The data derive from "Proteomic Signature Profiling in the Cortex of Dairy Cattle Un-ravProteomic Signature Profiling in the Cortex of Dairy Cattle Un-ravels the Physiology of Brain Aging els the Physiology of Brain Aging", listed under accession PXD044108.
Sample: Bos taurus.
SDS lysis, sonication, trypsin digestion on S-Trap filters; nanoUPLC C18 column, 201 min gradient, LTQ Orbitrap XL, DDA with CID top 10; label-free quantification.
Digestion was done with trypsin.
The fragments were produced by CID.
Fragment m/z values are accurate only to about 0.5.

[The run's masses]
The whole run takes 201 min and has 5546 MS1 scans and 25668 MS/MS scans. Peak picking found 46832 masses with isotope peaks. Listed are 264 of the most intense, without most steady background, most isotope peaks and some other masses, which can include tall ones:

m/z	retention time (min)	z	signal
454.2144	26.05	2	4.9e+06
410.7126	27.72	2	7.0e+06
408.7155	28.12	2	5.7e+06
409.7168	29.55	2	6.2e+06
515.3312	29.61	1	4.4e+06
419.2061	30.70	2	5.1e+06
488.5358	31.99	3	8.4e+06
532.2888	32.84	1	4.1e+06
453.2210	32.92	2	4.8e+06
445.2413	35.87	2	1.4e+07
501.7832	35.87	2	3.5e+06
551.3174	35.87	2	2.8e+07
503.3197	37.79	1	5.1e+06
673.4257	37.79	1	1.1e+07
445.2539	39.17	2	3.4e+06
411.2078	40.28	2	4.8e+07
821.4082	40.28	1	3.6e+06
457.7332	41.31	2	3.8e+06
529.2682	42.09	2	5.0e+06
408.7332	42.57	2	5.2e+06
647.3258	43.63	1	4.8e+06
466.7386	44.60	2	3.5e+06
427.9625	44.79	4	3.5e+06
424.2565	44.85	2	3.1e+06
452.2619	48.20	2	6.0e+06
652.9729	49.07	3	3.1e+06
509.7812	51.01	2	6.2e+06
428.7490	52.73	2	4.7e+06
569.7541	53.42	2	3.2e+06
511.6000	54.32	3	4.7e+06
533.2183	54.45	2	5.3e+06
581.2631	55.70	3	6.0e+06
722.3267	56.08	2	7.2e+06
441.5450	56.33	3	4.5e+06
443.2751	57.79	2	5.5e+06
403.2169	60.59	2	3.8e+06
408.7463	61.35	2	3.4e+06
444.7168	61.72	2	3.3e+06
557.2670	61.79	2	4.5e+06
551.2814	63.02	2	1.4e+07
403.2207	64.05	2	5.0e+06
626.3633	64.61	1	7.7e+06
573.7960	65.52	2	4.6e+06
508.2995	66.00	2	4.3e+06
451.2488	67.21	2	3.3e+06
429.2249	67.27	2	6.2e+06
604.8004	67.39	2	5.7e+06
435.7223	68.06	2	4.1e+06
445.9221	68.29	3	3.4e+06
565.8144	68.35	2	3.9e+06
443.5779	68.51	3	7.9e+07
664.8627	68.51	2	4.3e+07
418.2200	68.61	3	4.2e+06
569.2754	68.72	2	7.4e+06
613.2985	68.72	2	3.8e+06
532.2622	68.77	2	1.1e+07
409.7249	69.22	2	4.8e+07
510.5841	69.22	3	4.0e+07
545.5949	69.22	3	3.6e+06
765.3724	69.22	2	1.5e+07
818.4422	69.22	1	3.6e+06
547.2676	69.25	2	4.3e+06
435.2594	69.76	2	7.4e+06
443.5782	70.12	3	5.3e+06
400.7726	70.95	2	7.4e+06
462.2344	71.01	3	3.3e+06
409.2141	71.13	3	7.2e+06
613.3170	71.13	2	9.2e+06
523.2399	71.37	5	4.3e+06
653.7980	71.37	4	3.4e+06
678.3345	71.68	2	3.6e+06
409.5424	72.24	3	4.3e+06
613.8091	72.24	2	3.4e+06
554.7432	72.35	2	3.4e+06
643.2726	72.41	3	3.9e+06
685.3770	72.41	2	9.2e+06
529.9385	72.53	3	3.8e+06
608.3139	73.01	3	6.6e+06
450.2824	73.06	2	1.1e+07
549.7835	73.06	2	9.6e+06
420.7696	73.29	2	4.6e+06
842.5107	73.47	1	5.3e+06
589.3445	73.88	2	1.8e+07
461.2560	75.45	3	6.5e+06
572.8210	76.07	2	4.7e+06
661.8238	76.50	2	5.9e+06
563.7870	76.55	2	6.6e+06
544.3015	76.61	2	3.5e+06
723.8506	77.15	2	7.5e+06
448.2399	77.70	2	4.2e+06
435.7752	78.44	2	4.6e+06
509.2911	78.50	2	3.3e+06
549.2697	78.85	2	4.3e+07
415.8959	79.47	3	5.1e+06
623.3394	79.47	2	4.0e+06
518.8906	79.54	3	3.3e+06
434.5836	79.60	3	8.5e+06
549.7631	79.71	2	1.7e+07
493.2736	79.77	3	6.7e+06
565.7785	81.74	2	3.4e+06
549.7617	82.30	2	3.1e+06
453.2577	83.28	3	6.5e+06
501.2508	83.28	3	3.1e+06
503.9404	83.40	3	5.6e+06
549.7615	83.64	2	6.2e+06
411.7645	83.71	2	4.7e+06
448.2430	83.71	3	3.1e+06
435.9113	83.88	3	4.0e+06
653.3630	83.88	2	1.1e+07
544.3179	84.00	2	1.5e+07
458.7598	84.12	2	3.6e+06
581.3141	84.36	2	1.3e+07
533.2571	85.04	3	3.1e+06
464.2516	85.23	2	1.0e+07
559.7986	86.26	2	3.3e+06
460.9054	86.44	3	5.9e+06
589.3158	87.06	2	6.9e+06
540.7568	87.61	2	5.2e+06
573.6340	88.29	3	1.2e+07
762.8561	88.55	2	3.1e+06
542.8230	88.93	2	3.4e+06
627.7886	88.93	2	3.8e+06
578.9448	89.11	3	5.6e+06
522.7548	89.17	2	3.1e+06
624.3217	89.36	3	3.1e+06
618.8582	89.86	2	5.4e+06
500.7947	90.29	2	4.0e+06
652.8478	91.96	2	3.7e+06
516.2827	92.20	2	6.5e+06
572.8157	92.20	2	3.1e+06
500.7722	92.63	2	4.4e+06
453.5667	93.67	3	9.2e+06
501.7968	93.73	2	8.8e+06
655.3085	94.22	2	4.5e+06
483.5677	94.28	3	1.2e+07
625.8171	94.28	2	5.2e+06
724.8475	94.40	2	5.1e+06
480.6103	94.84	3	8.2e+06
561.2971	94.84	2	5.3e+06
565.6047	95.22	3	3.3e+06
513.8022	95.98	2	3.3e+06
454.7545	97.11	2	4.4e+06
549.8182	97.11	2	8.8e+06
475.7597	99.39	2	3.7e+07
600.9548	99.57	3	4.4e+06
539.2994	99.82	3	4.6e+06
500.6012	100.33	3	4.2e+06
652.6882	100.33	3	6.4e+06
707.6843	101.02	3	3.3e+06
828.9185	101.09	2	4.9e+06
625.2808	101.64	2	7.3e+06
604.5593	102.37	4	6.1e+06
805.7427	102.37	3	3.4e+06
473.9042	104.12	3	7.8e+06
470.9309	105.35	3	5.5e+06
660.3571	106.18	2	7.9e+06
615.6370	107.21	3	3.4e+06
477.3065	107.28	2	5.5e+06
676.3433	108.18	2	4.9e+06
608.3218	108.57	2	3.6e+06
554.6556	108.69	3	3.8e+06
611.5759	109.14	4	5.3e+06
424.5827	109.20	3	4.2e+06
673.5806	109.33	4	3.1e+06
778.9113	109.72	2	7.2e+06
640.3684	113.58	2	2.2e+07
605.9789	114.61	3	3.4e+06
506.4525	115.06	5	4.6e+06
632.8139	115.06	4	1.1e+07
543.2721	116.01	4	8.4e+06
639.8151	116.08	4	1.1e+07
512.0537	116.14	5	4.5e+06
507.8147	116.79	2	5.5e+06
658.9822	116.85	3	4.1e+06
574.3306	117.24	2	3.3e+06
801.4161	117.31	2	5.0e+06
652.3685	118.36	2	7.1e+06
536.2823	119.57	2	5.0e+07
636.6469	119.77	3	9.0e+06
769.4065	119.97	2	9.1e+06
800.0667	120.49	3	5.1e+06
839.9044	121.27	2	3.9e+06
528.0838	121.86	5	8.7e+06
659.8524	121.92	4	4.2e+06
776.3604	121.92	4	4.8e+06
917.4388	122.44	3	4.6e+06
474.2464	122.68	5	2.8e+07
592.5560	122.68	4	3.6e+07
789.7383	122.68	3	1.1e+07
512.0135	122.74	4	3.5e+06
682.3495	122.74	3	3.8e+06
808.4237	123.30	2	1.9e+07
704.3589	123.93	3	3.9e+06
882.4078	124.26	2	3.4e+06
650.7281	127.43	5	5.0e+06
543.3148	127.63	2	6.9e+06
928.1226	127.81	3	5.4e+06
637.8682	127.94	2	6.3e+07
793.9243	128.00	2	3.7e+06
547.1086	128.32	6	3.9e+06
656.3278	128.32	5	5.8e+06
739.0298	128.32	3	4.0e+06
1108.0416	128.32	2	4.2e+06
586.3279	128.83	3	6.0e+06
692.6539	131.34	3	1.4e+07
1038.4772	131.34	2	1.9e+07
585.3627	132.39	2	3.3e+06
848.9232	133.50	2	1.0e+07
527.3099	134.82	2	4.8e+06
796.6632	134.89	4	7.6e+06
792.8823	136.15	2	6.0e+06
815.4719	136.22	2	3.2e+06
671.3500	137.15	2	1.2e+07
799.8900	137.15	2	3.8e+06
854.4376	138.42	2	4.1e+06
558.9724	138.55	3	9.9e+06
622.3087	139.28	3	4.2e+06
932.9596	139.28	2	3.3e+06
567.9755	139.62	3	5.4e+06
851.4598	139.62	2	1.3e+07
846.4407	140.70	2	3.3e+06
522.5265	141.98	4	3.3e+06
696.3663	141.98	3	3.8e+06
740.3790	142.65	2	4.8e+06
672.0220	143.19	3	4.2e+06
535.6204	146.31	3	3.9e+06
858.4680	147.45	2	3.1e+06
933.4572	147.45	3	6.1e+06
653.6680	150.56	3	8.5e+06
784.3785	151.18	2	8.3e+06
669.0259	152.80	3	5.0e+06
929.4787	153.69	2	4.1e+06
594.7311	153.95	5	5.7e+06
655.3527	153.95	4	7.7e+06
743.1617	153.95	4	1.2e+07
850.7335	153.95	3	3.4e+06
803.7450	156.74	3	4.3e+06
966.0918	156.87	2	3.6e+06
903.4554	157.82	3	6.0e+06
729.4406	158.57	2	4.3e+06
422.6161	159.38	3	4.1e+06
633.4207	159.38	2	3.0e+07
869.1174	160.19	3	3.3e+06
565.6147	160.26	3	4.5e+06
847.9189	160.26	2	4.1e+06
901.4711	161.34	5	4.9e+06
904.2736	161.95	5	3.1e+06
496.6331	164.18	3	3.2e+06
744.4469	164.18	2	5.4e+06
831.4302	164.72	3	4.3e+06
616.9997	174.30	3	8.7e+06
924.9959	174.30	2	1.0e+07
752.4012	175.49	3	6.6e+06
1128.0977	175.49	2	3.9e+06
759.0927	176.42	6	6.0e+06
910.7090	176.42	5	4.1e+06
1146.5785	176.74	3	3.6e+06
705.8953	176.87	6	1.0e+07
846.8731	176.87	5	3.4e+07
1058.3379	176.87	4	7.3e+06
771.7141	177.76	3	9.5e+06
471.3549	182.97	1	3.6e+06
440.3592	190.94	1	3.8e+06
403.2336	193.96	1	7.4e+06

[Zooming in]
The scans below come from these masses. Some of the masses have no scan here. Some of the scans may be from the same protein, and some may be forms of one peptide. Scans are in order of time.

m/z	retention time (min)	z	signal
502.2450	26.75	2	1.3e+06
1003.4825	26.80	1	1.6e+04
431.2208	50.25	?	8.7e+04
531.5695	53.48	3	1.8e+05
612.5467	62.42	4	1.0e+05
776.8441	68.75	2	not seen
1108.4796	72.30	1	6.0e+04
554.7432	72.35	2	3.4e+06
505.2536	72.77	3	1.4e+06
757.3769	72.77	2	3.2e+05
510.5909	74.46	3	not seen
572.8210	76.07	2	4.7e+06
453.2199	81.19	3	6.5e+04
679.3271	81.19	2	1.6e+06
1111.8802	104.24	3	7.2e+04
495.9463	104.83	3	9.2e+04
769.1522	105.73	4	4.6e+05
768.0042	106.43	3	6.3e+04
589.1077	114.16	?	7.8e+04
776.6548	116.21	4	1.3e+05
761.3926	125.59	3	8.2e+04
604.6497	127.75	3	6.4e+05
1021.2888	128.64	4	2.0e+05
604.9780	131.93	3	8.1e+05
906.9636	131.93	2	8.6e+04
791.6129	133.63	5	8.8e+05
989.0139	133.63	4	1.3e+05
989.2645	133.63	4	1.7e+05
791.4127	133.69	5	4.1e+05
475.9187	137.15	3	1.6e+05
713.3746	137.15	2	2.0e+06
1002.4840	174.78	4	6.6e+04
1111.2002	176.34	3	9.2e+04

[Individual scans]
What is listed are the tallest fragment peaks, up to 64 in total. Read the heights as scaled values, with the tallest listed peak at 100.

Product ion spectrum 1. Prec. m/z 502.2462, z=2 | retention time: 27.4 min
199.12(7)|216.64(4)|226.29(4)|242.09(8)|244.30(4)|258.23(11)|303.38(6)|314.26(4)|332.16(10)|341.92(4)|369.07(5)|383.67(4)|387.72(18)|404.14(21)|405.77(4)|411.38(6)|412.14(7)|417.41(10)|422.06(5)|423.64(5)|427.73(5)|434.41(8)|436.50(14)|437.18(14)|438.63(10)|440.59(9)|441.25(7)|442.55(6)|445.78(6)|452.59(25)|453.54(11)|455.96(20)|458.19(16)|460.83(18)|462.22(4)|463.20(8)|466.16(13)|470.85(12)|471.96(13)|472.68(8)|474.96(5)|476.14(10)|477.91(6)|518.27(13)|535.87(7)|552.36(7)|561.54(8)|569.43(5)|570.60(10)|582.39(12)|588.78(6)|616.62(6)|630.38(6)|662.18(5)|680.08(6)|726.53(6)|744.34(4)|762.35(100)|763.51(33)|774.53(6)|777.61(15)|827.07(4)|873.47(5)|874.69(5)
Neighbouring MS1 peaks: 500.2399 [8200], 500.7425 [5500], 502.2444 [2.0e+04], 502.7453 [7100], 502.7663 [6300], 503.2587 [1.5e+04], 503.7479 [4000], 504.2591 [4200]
Proposed peptides:
1) LQDETNQR, probability 0.99
From: Glial fibrillary acidic protein (GFAP, Q28115)
Annotation: 242.09 b2; 303.38 y2; 417.41 y3; 518.27 y4; 630.38 y5-NH3; 744.34 y6-H2O; 762.35 y6; 763.51 y6 isotope; 873.47 y7-NH3

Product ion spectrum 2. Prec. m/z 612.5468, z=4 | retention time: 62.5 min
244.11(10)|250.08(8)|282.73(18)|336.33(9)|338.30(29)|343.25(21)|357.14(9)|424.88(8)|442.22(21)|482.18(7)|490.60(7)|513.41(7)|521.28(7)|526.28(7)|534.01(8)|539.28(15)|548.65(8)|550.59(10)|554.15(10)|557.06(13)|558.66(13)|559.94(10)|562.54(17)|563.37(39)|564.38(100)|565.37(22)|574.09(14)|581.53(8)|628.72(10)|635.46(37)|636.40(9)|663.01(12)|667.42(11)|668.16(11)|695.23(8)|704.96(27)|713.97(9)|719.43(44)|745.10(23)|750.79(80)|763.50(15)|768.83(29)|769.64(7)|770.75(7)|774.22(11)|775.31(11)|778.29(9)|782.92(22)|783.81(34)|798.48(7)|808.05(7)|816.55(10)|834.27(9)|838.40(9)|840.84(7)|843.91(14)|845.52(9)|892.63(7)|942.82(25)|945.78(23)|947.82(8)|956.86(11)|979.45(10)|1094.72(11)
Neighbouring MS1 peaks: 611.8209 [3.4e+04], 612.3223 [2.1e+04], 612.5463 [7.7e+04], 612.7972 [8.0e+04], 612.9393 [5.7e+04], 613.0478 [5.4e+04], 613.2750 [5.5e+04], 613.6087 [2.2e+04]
Proposed peptides:
1) VVHLYRN[+0.9840]GKDQDEEQAPEYR, probability 0.80
2) VVHLYR[+0.9840]NGKDQDEEQAPEYR, probability 0.10
From: Myelin-oligodendrocyte glycoprotein (MOG, P55803)
Annotation for the leading candidate: 282.73 y4++; 336.33 b3; 338.30 y2; 564.38 y4; 565.37 y4 isotope; 635.46 y5; 636.40 y5 isotope; 667.42 y16+++; 704.96 b12-H2O++ or y17+++; 713.97 b12++; 750.79 y18+++; 763.50 y6; 782.92 y13++; 783.81 y19+++; 892.63 y7; 942.82 b16++

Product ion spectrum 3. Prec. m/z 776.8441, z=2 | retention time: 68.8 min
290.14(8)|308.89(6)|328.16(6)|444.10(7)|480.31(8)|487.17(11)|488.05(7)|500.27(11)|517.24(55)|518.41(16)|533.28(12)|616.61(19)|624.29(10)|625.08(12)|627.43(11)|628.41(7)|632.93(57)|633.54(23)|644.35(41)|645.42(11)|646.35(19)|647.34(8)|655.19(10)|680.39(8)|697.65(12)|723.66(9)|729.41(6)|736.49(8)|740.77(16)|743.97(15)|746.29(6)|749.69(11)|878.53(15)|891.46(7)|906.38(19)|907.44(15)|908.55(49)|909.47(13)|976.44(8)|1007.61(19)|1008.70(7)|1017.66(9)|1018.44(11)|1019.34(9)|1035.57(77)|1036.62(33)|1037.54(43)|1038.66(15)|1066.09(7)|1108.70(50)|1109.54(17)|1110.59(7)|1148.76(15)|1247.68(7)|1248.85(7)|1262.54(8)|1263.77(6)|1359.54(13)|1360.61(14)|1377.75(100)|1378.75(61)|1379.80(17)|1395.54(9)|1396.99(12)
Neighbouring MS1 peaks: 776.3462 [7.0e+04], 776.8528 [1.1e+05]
Proposed peptides:
1) ASERAEMMELNDR at M+1, probability 0.90
From: Glial fibrillary acidic protein (GFAP, Q28115)
Annotation: 290.14 y2; 444.10 b4; 500.27 y4-NH3; 517.24 y4; 518.41 y4 isotope; 627.43 b6-NH3; 632.93 y10++; 644.35 b6; 645.42 b6 isotope; 646.35 y5; 647.34 y5 isotope; 697.65 y11++; 878.53 a8; 891.46 y7-NH3; 906.38 b8; 908.55 y7; 909.47 y7 isotope; 1017.66 b9-H2O; 1018.44 b9-NH3; 1019.34 b9-NH3 isotope; 1035.57 b9; 1036.62 b9 isotope; 1037.54 y8; 1038.66 y8 isotope; 1108.70 y9; 1109.54 y9 isotope; 1148.76 b10; 1247.68 y10-NH3; 1248.85 y10-NH3 isotope; 1262.54 b11; 1359.54 b12-H2O; 1360.61 b12-NH3; 1377.75 b12; 1378.75 b12 isotope

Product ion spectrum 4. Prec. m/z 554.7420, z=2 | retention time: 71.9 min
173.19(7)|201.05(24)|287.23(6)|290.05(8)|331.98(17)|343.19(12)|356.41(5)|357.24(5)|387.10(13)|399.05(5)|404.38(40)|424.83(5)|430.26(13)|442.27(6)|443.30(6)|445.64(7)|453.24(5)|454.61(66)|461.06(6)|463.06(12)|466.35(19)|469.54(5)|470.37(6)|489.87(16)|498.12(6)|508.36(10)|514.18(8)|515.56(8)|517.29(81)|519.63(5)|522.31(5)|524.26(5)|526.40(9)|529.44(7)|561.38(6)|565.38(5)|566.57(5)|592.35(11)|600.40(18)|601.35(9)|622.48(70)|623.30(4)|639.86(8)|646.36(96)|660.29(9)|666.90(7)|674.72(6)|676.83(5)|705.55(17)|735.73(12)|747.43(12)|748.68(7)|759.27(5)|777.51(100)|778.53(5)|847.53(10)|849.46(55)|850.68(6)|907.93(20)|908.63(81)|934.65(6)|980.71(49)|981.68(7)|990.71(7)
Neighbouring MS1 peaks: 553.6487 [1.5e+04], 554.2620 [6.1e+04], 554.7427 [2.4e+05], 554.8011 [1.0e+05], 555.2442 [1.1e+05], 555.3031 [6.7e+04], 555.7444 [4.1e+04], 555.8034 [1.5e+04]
Proposed peptides:
1) AEMMELNDR, probability 0.99
From: Glial fibrillary acidic protein (GFAP, Q28115)
Annotation: 173.19 a2; 201.05 b2; 290.05 y2; 331.98 b3; 387.10 y3-NH3; 404.38 y3; 454.61 y7++; 463.06 b4; 517.29 y4; 592.35 b5; 646.36 y5; 705.55 b6; 759.27 y6-H2O; 777.51 y6; 778.53 y6 isotope; 908.63 y7

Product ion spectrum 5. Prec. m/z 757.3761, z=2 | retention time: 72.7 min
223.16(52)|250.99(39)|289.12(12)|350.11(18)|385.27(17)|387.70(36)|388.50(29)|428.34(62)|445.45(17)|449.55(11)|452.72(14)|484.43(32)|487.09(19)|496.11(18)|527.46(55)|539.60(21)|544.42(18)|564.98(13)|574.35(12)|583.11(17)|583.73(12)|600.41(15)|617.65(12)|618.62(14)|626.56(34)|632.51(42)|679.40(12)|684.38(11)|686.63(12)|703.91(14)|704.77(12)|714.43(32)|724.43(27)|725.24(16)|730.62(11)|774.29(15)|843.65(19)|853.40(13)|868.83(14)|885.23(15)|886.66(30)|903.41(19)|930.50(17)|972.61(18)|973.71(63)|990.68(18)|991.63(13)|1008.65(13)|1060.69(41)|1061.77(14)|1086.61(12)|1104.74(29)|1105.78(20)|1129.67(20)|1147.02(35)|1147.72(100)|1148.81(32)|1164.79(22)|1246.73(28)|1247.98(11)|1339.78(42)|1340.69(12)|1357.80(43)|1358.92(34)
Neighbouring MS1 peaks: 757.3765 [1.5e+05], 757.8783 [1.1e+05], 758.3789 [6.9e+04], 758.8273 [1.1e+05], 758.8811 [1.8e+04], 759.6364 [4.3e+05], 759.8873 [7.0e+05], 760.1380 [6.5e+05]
Proposed peptides:
1) SYVSSSEMVVGGRR, probability 0.99
From: Glial fibrillary acidic protein (GFAP, Q28115)
Annotation: 223.16 a2; 250.99 b2; 350.11 b3; 387.70 y7++; 445.45 y4; 452.72 y8++; 496.11 y9++; 539.60 y10++; 544.42 y5; 583.11 y11++; 632.51 y12++; 853.40 b8-H2O; 903.41 y8; 972.61 y9-H2O; 990.68 y9; 991.63 y9 isotope; 1164.79 y11; 1246.73 y12-NH3; 1339.78 b13; 1340.69 b13 isotope

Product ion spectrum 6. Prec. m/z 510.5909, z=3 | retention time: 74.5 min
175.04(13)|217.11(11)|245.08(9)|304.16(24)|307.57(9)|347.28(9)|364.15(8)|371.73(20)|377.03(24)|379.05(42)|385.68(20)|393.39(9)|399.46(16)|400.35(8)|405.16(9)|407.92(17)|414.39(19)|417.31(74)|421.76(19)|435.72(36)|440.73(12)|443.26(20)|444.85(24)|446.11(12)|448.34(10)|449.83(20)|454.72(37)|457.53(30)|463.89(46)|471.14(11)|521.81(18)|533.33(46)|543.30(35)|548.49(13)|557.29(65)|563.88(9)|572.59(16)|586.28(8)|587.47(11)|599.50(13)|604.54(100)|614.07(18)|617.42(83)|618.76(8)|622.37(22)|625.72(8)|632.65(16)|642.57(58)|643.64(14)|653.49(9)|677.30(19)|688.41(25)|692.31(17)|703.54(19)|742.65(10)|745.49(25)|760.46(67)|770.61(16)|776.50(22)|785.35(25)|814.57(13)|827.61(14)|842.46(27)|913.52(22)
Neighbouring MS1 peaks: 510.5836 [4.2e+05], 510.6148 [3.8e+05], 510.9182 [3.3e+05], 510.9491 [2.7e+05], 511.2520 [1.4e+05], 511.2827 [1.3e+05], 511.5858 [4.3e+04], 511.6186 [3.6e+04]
Proposed peptides:
1) EDQLAAEREALER, probability 0.90
From: Fas binding factor 1 (FBF1, F1MC40)
Annotation: 175.04 y1; 217.11 a2; 245.08 b2; 304.16 y2; 379.05 b7++; 417.31 y3; 457.53 b8++; 521.81 b9++; 548.49 b10-H2O++; 557.29 b5 or b10++; 614.07 b11++; 617.42 y5; 913.52 b8

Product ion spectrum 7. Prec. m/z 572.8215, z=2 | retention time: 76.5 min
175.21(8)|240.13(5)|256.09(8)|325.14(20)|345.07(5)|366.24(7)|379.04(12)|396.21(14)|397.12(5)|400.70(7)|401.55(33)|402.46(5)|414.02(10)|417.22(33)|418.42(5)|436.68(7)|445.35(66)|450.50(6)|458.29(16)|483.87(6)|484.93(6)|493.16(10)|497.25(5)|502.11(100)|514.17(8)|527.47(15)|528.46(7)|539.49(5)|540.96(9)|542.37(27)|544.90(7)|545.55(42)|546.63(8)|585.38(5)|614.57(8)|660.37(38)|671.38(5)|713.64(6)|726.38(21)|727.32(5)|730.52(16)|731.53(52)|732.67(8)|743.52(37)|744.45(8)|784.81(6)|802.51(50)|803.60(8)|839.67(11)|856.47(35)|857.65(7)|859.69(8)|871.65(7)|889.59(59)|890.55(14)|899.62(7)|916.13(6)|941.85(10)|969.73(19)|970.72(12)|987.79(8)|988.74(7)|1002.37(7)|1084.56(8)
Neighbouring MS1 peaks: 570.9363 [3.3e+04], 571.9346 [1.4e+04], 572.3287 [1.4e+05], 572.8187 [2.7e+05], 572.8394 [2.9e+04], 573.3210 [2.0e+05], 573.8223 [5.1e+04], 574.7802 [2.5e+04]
Proposed peptides:
1) AAEAATQTLLR, probability 0.99
From: Maestro heat like repeat family member 2B (MROH2B, A0AAA9TTY4)
Annotation: 175.21 y1; 325.14 b4-H2O; 366.24 y6++; 396.21 b5-H2O; 401.55 y3 or y7++; 414.02 b5; 497.25 b6-H2O; 502.11 y9++ or y4; 726.38 b8-H2O; 731.53 y6; 732.67 y6 isotope; 802.51 y7; 803.60 y7 isotope; 839.67 b9-H2O

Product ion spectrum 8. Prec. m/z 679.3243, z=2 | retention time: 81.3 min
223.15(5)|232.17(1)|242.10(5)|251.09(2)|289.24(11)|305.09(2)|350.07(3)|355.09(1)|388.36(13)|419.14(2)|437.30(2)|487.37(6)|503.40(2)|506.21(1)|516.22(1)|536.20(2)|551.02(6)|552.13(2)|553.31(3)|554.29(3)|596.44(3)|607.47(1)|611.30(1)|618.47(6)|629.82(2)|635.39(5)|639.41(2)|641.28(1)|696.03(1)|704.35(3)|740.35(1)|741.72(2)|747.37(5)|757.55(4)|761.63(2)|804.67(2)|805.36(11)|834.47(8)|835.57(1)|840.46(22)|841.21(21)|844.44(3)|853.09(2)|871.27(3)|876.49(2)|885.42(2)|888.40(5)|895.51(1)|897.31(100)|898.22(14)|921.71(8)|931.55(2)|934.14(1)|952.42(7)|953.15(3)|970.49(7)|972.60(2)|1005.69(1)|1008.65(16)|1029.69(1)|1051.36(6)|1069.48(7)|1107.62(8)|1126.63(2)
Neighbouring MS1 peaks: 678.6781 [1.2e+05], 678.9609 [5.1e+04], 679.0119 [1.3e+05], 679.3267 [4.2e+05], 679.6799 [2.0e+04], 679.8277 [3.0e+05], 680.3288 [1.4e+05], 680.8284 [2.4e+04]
Against scan 5, the neutral mass is about 156.10 Da lighter. Shared peaks include that scan's b2 and b3. Shifted by that mass: scan 5's y4 to 289.24 (y3 here), y5 to 388.36 (y4 here), y8 to 747.37 (y7 here), y9 to 834.47 (y8 here), y11 to 1008.65 (y10 here).
Proposed peptides:
1) SYVSSSEMVVGGR, probability 0.99
From: Glial fibrillary acidic protein (GFAP, Q28115)
Annotation: 223.15 a2; 251.09 b2; 289.24 y3; 350.07 b3; 388.36 y4; 419.14 b4-H2O; 487.37 y5; 618.47 y6; 747.37 y7; 834.47 y8; 835.57 y8 isotope; 871.27 b8; 921.71 y9; 952.42 b9-H2O; 970.49 b9; 1008.65 y10; 1069.48 b10; 1107.62 y11; 1126.63 b11

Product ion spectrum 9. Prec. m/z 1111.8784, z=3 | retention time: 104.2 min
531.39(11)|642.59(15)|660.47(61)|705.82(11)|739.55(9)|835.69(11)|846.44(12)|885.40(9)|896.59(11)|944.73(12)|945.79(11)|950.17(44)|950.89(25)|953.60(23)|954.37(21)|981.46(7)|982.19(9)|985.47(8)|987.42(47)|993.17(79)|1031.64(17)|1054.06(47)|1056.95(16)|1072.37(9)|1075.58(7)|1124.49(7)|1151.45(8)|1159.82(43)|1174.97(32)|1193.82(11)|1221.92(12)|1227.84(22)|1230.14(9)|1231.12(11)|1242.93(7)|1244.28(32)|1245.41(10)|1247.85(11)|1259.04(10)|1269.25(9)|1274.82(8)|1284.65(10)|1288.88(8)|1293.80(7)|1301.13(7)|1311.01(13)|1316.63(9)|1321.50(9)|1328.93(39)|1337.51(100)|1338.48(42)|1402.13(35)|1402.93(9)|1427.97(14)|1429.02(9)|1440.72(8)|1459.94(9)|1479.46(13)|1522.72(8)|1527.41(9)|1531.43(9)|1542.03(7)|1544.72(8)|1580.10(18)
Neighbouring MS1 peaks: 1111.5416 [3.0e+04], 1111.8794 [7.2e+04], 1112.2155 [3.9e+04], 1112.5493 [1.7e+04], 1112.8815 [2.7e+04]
Proposed peptides:
1) LQDETNQRLEAEN[+0.9840]NLAAYRQEADEATLAR, probability 0.65
2) LQDETNQRLEAENN[+0.9840]LAAYRQEADEATLAR, probability 0.15
3) LQDETNQRLEAENNLAAYRQ[+0.9840]EADEATLAR, probability 0.05
From: Glial fibrillary acidic protein (GFAP, Q28115)
Annotation for the leading candidate: 531.39 y5; 642.59 y6-H2O; 660.47 y6; 846.44 y8; 896.59 y16++; 985.47 b8; 1054.06 y19++ or b28+++; 1174.97 y21++; 1227.84 b10; 1242.93 y11-NH3; 1244.28 y22-H2O++ or b21++; 1328.93 b23-H2O++; 1337.51 b23++; 1402.13 b24++; 1427.97 b12; 1429.02 b12 isotope; 1479.46 b26-H2O++; 1544.72 b27++

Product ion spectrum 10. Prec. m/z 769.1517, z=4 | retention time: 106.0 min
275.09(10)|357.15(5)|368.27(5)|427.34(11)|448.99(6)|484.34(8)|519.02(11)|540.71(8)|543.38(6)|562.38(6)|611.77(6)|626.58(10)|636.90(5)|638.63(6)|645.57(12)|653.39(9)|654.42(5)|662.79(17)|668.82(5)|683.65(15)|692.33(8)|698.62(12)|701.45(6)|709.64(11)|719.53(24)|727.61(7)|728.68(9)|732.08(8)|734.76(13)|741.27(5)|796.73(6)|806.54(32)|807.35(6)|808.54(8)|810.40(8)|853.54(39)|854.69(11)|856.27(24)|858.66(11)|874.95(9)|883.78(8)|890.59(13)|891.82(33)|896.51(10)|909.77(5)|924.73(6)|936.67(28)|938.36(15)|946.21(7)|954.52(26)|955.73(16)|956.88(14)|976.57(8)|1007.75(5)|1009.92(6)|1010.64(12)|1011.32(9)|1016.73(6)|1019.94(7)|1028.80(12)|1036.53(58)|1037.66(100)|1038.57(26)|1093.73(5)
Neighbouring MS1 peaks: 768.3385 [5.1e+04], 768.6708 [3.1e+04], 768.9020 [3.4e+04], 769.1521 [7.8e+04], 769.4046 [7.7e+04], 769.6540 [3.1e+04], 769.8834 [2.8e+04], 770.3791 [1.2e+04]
Proposed peptides:
1) ALSDHHVYLEGTLLKPNMVTPGHAC[+57.0215]AIK at M+1, probability 0.70
2) ALSDHHVYLEGTLLKPN[+0.9840]MVTPGHAC[+57.0215]AIK, probability 0.10
From: Fructose-bisphosphate aldolase (ALDOC, A0A3S5ZPB0), if the peptide is right
Annotation for the leading candidate: 427.34 y8++; 519.02 b9++; 562.38 y5; 698.62 y13++; 853.54 y8; 854.69 y8 isotope; 896.51 y24+++; 954.52 y9; 976.57 b27+++; 1036.53 b9

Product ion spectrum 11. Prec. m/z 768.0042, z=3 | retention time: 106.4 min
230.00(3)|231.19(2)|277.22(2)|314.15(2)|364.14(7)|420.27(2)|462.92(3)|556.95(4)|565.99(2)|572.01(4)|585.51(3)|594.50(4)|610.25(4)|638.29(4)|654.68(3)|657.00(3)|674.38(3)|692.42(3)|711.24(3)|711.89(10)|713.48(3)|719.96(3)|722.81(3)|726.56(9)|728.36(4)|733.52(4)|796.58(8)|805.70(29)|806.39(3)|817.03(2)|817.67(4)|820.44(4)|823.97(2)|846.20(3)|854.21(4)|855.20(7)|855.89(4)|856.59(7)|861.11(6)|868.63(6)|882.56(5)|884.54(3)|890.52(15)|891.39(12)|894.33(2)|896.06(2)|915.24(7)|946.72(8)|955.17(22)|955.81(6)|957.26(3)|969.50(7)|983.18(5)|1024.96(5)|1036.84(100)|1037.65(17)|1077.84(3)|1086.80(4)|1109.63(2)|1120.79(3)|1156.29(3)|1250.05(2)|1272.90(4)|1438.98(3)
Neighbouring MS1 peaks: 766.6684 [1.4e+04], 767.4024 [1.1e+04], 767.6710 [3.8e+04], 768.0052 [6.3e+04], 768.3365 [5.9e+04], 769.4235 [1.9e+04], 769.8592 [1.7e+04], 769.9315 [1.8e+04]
Proposed peptides:
1) TQYEAVASSN[+0.9840]MHEAEEWYR, probability 0.55
2) TQYEAVASSNMHEAEEWYR at M+1, probability 0.20
From: Glial fibrillary acidic protein (GFAP, Q28115), if the peptide is right
Annotation for the leading candidate: 230.00 b2; 692.42 b6; 726.56 y11++; 805.70 y13++; 946.72 y16-H2O++ or y16-NH3++; 955.17 y16++; 1036.84 y17++

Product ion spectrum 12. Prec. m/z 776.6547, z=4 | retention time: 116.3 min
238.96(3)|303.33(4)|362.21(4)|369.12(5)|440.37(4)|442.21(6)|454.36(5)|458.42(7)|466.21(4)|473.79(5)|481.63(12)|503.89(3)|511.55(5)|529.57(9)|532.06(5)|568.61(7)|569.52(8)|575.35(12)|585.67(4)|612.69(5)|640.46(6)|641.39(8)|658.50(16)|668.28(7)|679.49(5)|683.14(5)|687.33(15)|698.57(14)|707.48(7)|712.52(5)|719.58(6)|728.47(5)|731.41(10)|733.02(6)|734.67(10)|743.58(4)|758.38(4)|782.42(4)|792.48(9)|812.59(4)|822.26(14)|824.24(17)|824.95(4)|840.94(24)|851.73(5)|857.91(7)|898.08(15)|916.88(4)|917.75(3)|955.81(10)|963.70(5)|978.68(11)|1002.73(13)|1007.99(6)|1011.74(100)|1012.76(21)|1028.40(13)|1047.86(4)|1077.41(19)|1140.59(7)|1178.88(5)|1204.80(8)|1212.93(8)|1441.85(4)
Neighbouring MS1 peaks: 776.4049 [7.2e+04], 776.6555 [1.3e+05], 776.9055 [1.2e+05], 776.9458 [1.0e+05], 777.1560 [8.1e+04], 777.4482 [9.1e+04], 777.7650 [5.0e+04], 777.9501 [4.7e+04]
Proposed peptides:
1) RVIISAPSADAPMFVMGVNHEKYN[+0.9840]NTLK, probability 0.25
2) RVIISAPSADAPMFVMGVN[+0.9840]HEKYNNTLK, probability 0.20
3) RVIISAPSADAPMFVMGVNHEKYNN[+0.9840]TLK, probability 0.15
4) RVIISAPSADAPMFVMGVNHEKYNNTLK at M+1, probability 0.10
From: Glyceraldehyde-3-phosphate dehydrogenase (GAPDH, P10096), if the peptide is right
Annotation for the leading candidate: 569.52 b5; 640.46 b6; 731.41 y19-H2O+++ or y19-NH3+++; 822.26 y22+++; 824.24 y14++ or b8; 898.08 y15++; 963.70 y16++; 1011.74 y17++; 1140.59 y20++

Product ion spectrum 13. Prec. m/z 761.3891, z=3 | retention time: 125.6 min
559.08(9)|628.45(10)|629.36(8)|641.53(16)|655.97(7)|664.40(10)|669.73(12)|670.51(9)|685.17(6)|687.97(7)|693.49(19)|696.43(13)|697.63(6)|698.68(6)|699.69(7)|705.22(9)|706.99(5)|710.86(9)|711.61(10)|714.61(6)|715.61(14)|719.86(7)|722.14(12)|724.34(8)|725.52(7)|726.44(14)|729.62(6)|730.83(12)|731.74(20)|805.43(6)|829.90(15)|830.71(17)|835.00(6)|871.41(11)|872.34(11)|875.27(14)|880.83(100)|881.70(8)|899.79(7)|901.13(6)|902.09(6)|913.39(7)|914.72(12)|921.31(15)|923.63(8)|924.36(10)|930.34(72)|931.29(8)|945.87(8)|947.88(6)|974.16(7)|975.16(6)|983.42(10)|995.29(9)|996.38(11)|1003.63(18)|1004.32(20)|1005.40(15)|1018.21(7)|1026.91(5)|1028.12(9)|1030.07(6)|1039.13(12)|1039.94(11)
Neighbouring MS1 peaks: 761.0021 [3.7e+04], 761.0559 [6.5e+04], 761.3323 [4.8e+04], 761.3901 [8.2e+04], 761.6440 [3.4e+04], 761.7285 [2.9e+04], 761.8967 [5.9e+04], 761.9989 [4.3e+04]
Proposed peptides:
1) GFAFVTFDDHDTVDKIVVQK at M+1, probability 0.55
From: Heterogeneous nuclear ribonucleoprotein A3 (HNRNPA3, A0AAA9TZ00), if the peptide is right
Annotation: 641.53 y11++; 696.43 y6-H2O; 714.61 y6; 829.90 y14++; 880.83 y15++; 930.34 y16++; 1003.63 y17++; 1004.32 b18++; 1039.13 y18++

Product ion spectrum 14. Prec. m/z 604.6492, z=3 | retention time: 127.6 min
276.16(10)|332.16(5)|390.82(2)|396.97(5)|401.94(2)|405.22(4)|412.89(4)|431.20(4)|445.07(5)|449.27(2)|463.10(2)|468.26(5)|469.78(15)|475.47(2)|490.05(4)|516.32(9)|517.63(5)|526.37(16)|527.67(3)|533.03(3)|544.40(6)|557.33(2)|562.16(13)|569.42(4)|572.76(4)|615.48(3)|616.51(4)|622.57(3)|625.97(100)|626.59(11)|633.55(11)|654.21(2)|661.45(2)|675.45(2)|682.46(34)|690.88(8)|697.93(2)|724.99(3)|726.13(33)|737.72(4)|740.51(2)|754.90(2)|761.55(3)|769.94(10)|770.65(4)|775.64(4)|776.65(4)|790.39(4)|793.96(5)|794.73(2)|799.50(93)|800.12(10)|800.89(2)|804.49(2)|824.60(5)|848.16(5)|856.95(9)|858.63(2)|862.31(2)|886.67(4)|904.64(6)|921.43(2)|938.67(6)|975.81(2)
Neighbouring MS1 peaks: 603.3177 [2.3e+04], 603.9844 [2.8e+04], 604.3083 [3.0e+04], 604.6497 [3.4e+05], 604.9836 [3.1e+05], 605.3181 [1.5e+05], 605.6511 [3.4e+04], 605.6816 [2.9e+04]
Proposed peptides:
1) VDFSLAGALNSGFKETR, probability 0.99
From: Glial fibrillary acidic protein (GFAP, Q28115)
Annotation: 276.16 y2; 405.22 y3; 449.27 b4; 469.78 y8++; 516.32 y4-NH3; 526.37 y9++; 544.40 b5-H2O; 562.16 y10++; 615.48 b6-H2O; 625.97 y12++; 633.55 b6; 682.46 y13++; 726.13 y14++; 761.55 b8; 799.50 y15++; 824.60 y7; 856.95 y16++; 938.67 y8

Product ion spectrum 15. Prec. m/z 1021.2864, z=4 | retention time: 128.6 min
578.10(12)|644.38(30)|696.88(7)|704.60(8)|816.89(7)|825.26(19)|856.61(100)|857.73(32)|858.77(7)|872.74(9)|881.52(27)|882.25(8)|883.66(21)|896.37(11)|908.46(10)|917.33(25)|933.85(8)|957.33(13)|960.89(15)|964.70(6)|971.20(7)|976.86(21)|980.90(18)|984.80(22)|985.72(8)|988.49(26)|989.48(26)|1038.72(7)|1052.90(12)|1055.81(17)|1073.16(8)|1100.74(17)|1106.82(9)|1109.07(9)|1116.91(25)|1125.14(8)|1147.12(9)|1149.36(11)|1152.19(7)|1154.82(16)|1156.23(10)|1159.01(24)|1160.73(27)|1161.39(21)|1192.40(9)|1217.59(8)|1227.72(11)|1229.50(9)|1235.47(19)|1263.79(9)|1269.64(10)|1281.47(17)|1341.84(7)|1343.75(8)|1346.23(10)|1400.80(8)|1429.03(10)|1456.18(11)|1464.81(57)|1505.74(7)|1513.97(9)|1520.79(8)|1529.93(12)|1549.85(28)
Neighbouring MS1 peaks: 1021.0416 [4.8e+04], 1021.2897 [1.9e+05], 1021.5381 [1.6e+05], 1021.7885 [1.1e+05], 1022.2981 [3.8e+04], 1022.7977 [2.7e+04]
Proposed peptides:
1) KIHEEEVRELQEQLAQQQ[+0.9840]VHVEMDVAKPDLTAALR, probability 0.25
2) KIHEEEVRELQEQLAQQ[+0.9840]QVHVEMDVAKPDLTAALR, probability 0.25
3) KIHEEEVRELQEQ[+0.9840]LAQQQVHVEMDVAKPDLTAALR, probability 0.20
4) KIHEEEVRELQ[+0.9840]EQLAQQQVHVEMDVAKPDLTAALR, probability 0.10
From: Glial fibrillary acidic protein (GFAP, Q28115), if the peptide is right
Annotation for the leading candidate: 578.10 y11++; 644.38 y6; 825.26 b13++; 856.61 y8; 857.73 y8 isotope; 881.52 b14++; 883.66 y16++; 917.33 b15++; 984.80 y9; 985.72 y9 isotope; 1038.72 y10-NH3; 1055.81 y10; 1152.19 y21-H2O++; 1154.82 y11; 1161.39 y21++; 1227.72 b20++; 1263.79 b10; 1269.64 y12; 1341.84 b22++; 1346.23 y24++; 1400.80 y13; 1464.81 b24++; 1520.79 b12; 1529.93 y14; 1549.85 b26++

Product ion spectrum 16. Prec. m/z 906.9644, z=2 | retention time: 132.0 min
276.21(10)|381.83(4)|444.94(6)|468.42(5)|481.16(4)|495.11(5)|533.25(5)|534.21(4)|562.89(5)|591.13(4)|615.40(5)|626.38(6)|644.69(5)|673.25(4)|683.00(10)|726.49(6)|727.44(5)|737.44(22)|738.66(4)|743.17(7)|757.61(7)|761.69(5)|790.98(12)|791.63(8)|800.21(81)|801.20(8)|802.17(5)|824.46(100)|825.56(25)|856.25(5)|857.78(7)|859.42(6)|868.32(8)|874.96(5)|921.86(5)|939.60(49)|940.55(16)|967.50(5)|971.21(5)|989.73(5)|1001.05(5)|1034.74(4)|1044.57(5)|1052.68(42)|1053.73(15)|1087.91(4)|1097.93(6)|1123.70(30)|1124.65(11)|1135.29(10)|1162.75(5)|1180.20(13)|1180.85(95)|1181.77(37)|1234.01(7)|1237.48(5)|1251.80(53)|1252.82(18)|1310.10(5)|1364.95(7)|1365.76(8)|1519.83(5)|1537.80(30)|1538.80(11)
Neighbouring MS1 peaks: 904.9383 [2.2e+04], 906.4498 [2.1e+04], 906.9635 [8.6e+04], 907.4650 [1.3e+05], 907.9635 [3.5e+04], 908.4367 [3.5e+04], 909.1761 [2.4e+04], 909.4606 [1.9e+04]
Compared with scan 14, the neutral mass is about 0.99 Da heavier. Recurring here: scan 14's y2, y7, y12++ and y14++.
Proposed peptides:
1) VDFSLAGALN[+0.9840]SGFKETR, probability 0.98
From: Glial fibrillary acidic protein (GFAP, Q28115)
Annotation: 276.21 y2; 533.25 y4; 591.13 y11++; 615.40 b6-H2O; 626.38 y12++; 683.00 y13++; 726.49 y14++; 737.44 y6; 790.98 y15-H2O++; 800.21 y15++; 824.46 y7; 825.56 y7 isotope; 939.60 y8; 940.55 y8 isotope; 989.73 b10; 1034.74 y9-H2O; 1052.68 y9; 1053.73 y9 isotope; 1123.70 y10; 1124.65 y10 isotope; 1162.75 y11-H2O; 1180.85 y11; 1181.77 y11 isotope; 1251.80 y12; 1252.82 y12 isotope; 1364.95 y13; 1519.83 b15-H2O; 1537.80 b15; 1538.80 b15 isotope

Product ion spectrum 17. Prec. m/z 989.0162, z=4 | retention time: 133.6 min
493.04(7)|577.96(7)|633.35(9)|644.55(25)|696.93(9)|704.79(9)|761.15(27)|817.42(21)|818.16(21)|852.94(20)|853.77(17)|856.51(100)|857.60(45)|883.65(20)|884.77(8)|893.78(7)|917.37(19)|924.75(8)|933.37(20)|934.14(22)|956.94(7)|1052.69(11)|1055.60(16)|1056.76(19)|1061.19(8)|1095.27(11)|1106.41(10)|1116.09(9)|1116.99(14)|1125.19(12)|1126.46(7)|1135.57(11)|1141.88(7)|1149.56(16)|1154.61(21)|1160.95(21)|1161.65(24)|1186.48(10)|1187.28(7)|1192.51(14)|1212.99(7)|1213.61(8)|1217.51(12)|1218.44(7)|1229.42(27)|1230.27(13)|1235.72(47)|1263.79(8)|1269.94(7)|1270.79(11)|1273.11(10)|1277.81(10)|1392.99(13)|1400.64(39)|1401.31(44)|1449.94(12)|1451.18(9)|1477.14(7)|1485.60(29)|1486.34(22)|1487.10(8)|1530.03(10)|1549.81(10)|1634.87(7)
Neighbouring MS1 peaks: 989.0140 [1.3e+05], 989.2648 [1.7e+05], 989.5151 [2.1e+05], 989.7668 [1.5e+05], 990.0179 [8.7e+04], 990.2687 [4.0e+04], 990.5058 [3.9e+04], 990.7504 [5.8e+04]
Proposed peptides:
1) IHEEEVRELQEQLAQQQVHVEMDVAKPDLTAALR, probability 0.99
From: Glial fibrillary acidic protein (GFAP, Q28115)
Annotation: 493.04 y9++; 577.96 y11++; 644.55 y6; 696.93 b11++; 761.15 b12++; 817.42 b13++; 852.94 b14++; 856.51 y8; 857.60 y8 isotope; 883.65 y16++; 933.37 y17++; 1055.60 y10; 1061.19 y19++; 1116.09 y20-H2O++; 1125.19 y20++; 1135.57 b9; 1141.88 b29+++; 1154.61 y11; 1160.95 y21++; 1212.99 b20++; 1217.51 y22++; 1263.79 b10; 1269.94 y12; 1400.64 y13; 1449.94 b24++; 1485.60 b25++

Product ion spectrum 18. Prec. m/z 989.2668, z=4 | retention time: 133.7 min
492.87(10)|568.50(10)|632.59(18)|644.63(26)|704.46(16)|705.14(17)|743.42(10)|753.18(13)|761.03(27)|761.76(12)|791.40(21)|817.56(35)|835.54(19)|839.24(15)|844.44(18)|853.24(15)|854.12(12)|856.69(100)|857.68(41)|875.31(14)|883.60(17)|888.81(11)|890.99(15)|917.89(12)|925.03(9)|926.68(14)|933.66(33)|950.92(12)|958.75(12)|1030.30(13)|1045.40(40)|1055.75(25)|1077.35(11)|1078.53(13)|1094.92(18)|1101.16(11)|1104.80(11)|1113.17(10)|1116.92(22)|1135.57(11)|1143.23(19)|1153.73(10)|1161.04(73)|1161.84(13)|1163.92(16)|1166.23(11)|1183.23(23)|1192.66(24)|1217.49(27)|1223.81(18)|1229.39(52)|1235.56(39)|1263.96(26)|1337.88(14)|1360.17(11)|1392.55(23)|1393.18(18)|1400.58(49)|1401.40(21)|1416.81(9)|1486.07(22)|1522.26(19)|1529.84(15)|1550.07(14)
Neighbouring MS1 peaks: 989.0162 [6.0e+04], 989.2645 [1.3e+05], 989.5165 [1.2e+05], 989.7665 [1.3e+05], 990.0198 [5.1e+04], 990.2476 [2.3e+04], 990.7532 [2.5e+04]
Proposed peptides:
1) IHEEEVRELQEQLAQ[+0.9840]QQVHVEMDVAKPDLTAALR, probability 0.30
2) IHEEEVRELQEQLAQQQVHVEMDVAKPDLTAALR at M+1, probability 0.25
3) IHEEEVRELQEQLAQQQ[+0.9840]VHVEMDVAKPDLTAALR, probability 0.20
4) IHEEEVRELQEQLAQQ[+0.9840]QVHVEMDVAKPDLTAALR, probability 0.15
From: Glial fibrillary acidic protein (GFAP, Q28115)
Annotation for the leading candidate: 568.50 b9++; 632.59 b10++; 644.63 y6; 761.03 b12++; 817.56 b13++; 853.24 b14++; 856.69 y8; 857.68 y8 isotope; 883.60 y16++; 917.89 b15++; 1045.40 b17++; 1055.75 y10; 1135.57 b9; 1161.04 y21++; 1163.92 b19++; 1192.66 y31+++; 1235.56 y32+++; 1263.96 b10; 1400.58 b23++ or y13; 1486.07 b25++; 1529.84 y14; 1550.07 b26++

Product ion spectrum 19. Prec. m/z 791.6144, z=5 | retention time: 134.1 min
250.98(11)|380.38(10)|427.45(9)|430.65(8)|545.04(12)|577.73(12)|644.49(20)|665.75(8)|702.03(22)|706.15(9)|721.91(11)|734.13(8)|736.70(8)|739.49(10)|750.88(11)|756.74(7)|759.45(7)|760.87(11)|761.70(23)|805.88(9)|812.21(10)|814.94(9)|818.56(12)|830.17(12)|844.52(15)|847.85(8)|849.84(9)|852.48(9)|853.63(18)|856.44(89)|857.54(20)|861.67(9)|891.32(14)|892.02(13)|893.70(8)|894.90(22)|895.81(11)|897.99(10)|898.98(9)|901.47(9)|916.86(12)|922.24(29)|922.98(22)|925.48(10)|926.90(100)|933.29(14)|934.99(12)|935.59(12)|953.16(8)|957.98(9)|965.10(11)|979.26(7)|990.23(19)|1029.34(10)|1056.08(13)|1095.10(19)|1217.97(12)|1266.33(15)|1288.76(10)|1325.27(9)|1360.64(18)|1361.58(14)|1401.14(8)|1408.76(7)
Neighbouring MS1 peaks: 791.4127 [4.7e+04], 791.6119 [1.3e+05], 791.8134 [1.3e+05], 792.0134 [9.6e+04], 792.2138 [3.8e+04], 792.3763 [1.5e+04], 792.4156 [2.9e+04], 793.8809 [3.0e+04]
Proposed peptides:
1) IHEEEVRELQEQLAQQQVHVEMDVAKPDLTAALR at M+1, probability 0.25
2) IHEEEVRELQEQLAQQQ[+0.9840]VHVEMDVAKPDLTAALR, probability 0.05
From: Glial fibrillary acidic protein (GFAP, Q28115), if the peptide is right
Annotation for the leading candidate: 380.38 b3 or y7++; 644.49 y6; 759.45 y7; 760.87 b12++; 856.44 y8; 857.54 y8 isotope; 893.70 b7; 933.29 y17++

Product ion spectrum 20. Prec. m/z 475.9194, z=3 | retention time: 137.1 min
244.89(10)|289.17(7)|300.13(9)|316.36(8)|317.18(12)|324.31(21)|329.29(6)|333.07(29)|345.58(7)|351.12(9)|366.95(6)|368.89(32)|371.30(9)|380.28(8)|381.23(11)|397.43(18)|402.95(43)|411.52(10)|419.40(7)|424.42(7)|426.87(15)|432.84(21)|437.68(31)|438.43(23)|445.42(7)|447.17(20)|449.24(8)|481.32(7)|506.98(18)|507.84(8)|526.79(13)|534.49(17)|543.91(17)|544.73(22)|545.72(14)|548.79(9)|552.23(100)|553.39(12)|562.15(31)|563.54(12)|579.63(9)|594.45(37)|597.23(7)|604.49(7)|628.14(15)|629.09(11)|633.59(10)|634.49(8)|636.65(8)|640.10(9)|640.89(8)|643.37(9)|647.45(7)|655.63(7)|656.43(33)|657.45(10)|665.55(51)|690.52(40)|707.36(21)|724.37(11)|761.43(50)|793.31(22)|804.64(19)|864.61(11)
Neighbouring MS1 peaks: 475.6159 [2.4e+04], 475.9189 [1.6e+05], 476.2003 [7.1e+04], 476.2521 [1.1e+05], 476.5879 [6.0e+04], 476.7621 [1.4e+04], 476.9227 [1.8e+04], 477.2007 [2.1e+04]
Compared with scan 14, this peptide measures about 386.19 Da lighter. Recurring here: scan 14's b4 and b8. Shifted by that mass, divided by the ion's charge: scan 14's y7 to 438.43 (y4 here), y8 to 552.23 (y5 here), y10++ to 368.89 (y7++ here), y12++ to 432.84 (y9++ here).
Proposed peptides:
1) VDFSLAGALNSGFK, probability 0.99
From: Glial fibrillary acidic protein (GFAP, Q28115)
Annotation: 351.12 y3; 368.89 y7++; 381.23 b8++; 397.43 y8++; 432.84 y9++; 437.68 b9++; 438.43 y4; 449.24 b4; 552.23 y5; 553.39 y5 isotope; 562.15 b5; 647.45 y6-H2O; 665.55 y6; 690.52 b7; 761.43 b8; 793.31 y8; 864.61 y9

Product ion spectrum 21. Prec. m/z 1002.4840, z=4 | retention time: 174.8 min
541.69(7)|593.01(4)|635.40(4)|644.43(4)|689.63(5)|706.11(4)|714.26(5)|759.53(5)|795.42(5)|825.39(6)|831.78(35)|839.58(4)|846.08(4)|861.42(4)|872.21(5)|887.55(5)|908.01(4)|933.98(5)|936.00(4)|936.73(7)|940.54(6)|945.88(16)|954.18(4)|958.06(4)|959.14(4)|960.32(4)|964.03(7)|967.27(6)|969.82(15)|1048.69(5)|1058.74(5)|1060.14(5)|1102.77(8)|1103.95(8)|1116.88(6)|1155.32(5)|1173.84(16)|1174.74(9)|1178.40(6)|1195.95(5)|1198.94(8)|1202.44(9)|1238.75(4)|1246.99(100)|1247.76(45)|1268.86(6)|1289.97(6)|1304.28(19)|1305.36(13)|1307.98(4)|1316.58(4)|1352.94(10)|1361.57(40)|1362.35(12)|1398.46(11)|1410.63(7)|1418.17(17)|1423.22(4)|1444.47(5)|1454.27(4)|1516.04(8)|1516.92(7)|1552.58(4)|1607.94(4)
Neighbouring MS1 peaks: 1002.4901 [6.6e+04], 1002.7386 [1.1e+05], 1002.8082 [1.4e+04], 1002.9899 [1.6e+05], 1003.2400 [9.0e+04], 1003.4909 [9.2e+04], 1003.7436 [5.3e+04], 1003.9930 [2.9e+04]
Proposed peptides:
1) AAFNSGKVDIVAINDPFIDLHYMVYMFQYDSTHGK, probability 0.90
From: Glyceraldehyde-3-phosphate dehydrogenase (GAPDH, P10096)
Annotation: 644.43 y6; 831.78 y20+++; 945.88 y23+++; 954.18 y15++; 1102.77 b11; 1173.84 b12; 1174.74 b12 isotope; 1246.99 y20++; 1304.28 y21++; 1316.58 b24++; 1361.57 y22++; 1516.04 b15; 1516.92 b15 isotope

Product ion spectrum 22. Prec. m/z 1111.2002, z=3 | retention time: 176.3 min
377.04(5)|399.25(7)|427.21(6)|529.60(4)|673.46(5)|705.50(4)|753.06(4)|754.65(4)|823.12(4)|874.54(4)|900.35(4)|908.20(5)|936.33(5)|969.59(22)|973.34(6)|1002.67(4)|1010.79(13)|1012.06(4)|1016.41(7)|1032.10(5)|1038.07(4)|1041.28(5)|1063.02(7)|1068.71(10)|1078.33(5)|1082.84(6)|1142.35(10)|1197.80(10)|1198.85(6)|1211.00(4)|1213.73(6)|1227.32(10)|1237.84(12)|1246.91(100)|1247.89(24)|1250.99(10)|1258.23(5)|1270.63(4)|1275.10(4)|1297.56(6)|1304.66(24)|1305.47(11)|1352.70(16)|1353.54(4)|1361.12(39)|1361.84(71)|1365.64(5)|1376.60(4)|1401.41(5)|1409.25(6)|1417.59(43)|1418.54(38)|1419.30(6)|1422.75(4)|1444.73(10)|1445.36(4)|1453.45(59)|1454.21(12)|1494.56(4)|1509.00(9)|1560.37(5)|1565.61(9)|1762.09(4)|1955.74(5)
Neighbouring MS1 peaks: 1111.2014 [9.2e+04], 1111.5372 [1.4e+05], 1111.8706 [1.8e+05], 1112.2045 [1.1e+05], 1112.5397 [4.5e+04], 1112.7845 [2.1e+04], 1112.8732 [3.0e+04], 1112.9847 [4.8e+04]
Compared with scan 21, the neutral mass is about 675.33 Da lighter. Recurring here: that scan's y20++ and y22++. Moved by the same mass: scan 21's b11 to 427.21 (b4 here).
Proposed peptides:
1) VDIVAINDPFIDLHYMVYMFQYDSTHGK, probability 0.90
From: Glyceraldehyde-3-phosphate dehydrogenase (GAPDH, P10096)
Annotation: 399.25 a4; 427.21 b4; 969.59 b17-H2O++ or y24+++; 1010.79 y16++; 1078.33 y27+++; 1197.80 b11 or y19++; 1213.73 y10; 1237.84 y20-H2O++; 1246.91 y20++; 1361.12 y22++; 1376.60 y11; 1417.59 y23++; 1453.45 y24++

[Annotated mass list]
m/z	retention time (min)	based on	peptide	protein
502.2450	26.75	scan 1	LQDETNQR	GFAP
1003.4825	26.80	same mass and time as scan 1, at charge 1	LQDETNQR	GFAP
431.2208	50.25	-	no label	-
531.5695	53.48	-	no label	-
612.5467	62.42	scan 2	VVHLYRN[+0.9840]GKDQDEEQAPEYR (site uncertain)	MOG
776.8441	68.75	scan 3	ASERAEMMELNDR at M+1	GFAP
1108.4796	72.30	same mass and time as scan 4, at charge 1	AEMMELNDR	GFAP
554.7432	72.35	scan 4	AEMMELNDR	GFAP
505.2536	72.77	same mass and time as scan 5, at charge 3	SYVSSSEMVVGGRR	GFAP
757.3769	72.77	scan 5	SYVSSSEMVVGGRR	GFAP
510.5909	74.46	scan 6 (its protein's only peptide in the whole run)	EDQLAAEREALER	FBF1 (rests on one peptide)
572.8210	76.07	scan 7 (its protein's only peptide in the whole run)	AAEAATQTLLR	MROH2B (rests on one peptide)
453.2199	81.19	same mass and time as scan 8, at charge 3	SYVSSSEMVVGGR	GFAP
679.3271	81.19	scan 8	SYVSSSEMVVGGR	GFAP
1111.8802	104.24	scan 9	LQDETNQRLEAEN[+0.9840]NLAAYRQEADEATLAR (uncertain)	GFAP
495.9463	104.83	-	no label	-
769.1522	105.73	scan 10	ALSDHHVYLEGTLLKPNMVTPGHAC[+57.0215]AIK at M+1 (uncertain)	ALDOC, if the peptide is right
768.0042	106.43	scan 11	TQYEAVASSN[+0.9840]MHEAEEWYR (uncertain)	GFAP, if the peptide is right
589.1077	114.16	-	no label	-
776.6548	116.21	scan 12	RVIISAPSADAPMFVMGVNHEKYN[+0.9840]NTLK (only a guess)	GAPDH, if the peptide is right
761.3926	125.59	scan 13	GFAFVTFDDHDTVDKIVVQK at M+1 (uncertain)	HNRNPA3, if the peptide is right
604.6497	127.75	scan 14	VDFSLAGALNSGFKETR	GFAP
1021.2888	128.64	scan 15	KIHEEEVRELQEQLAQQQ[+0.9840]VHVEMDVAKPDLTAALR (only a guess)	GFAP, if the peptide is right
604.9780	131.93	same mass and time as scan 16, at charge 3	VDFSLAGALN[+0.9840]SGFKETR	GFAP
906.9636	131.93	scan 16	VDFSLAGALN[+0.9840]SGFKETR	GFAP
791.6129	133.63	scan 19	IHEEEVRELQEQLAQQQVHVEMDVAKPDLTAALR at M+1 (only a guess)	GFAP, if the peptide is right
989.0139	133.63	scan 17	IHEEEVRELQEQLAQQQVHVEMDVAKPDLTAALR	GFAP
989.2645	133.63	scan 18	IHEEEVRELQEQLAQ[+0.9840]QQVHVEMDVAKPDLTAALR (modification uncertain)	GFAP
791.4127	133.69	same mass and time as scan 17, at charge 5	IHEEEVRELQEQLAQQQVHVEMDVAKPDLTAALR	GFAP
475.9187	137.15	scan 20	VDFSLAGALNSGFK	GFAP
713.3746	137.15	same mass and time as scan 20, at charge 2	VDFSLAGALNSGFK	GFAP
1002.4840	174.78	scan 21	AAFNSGKVDIVAINDPFIDLHYMVYMFQYDSTHGK	GAPDH
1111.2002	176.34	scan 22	VDIVAINDPFIDLHYMVYMFQYDSTHGK	GAPDH

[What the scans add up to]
- Scans 1, 3, 4, 5, 8, 9, 14, 16, 17, 18 and 20: 9 peptides of Glial fibrillary acidic protein (GFAP, Q28115). These scans cover residues 13-26, 46-75, 151-179 and 199-232 of its 428 residues. Scans 11, 15 and 19 may belong here too.
- Scans 21 and 22: 2 peptides of Glyceraldehyde-3-phosphate dehydrogenase (GAPDH, P10096). These scans cover residues 19-53 of its 333 residues. Scan 12 may belong here too.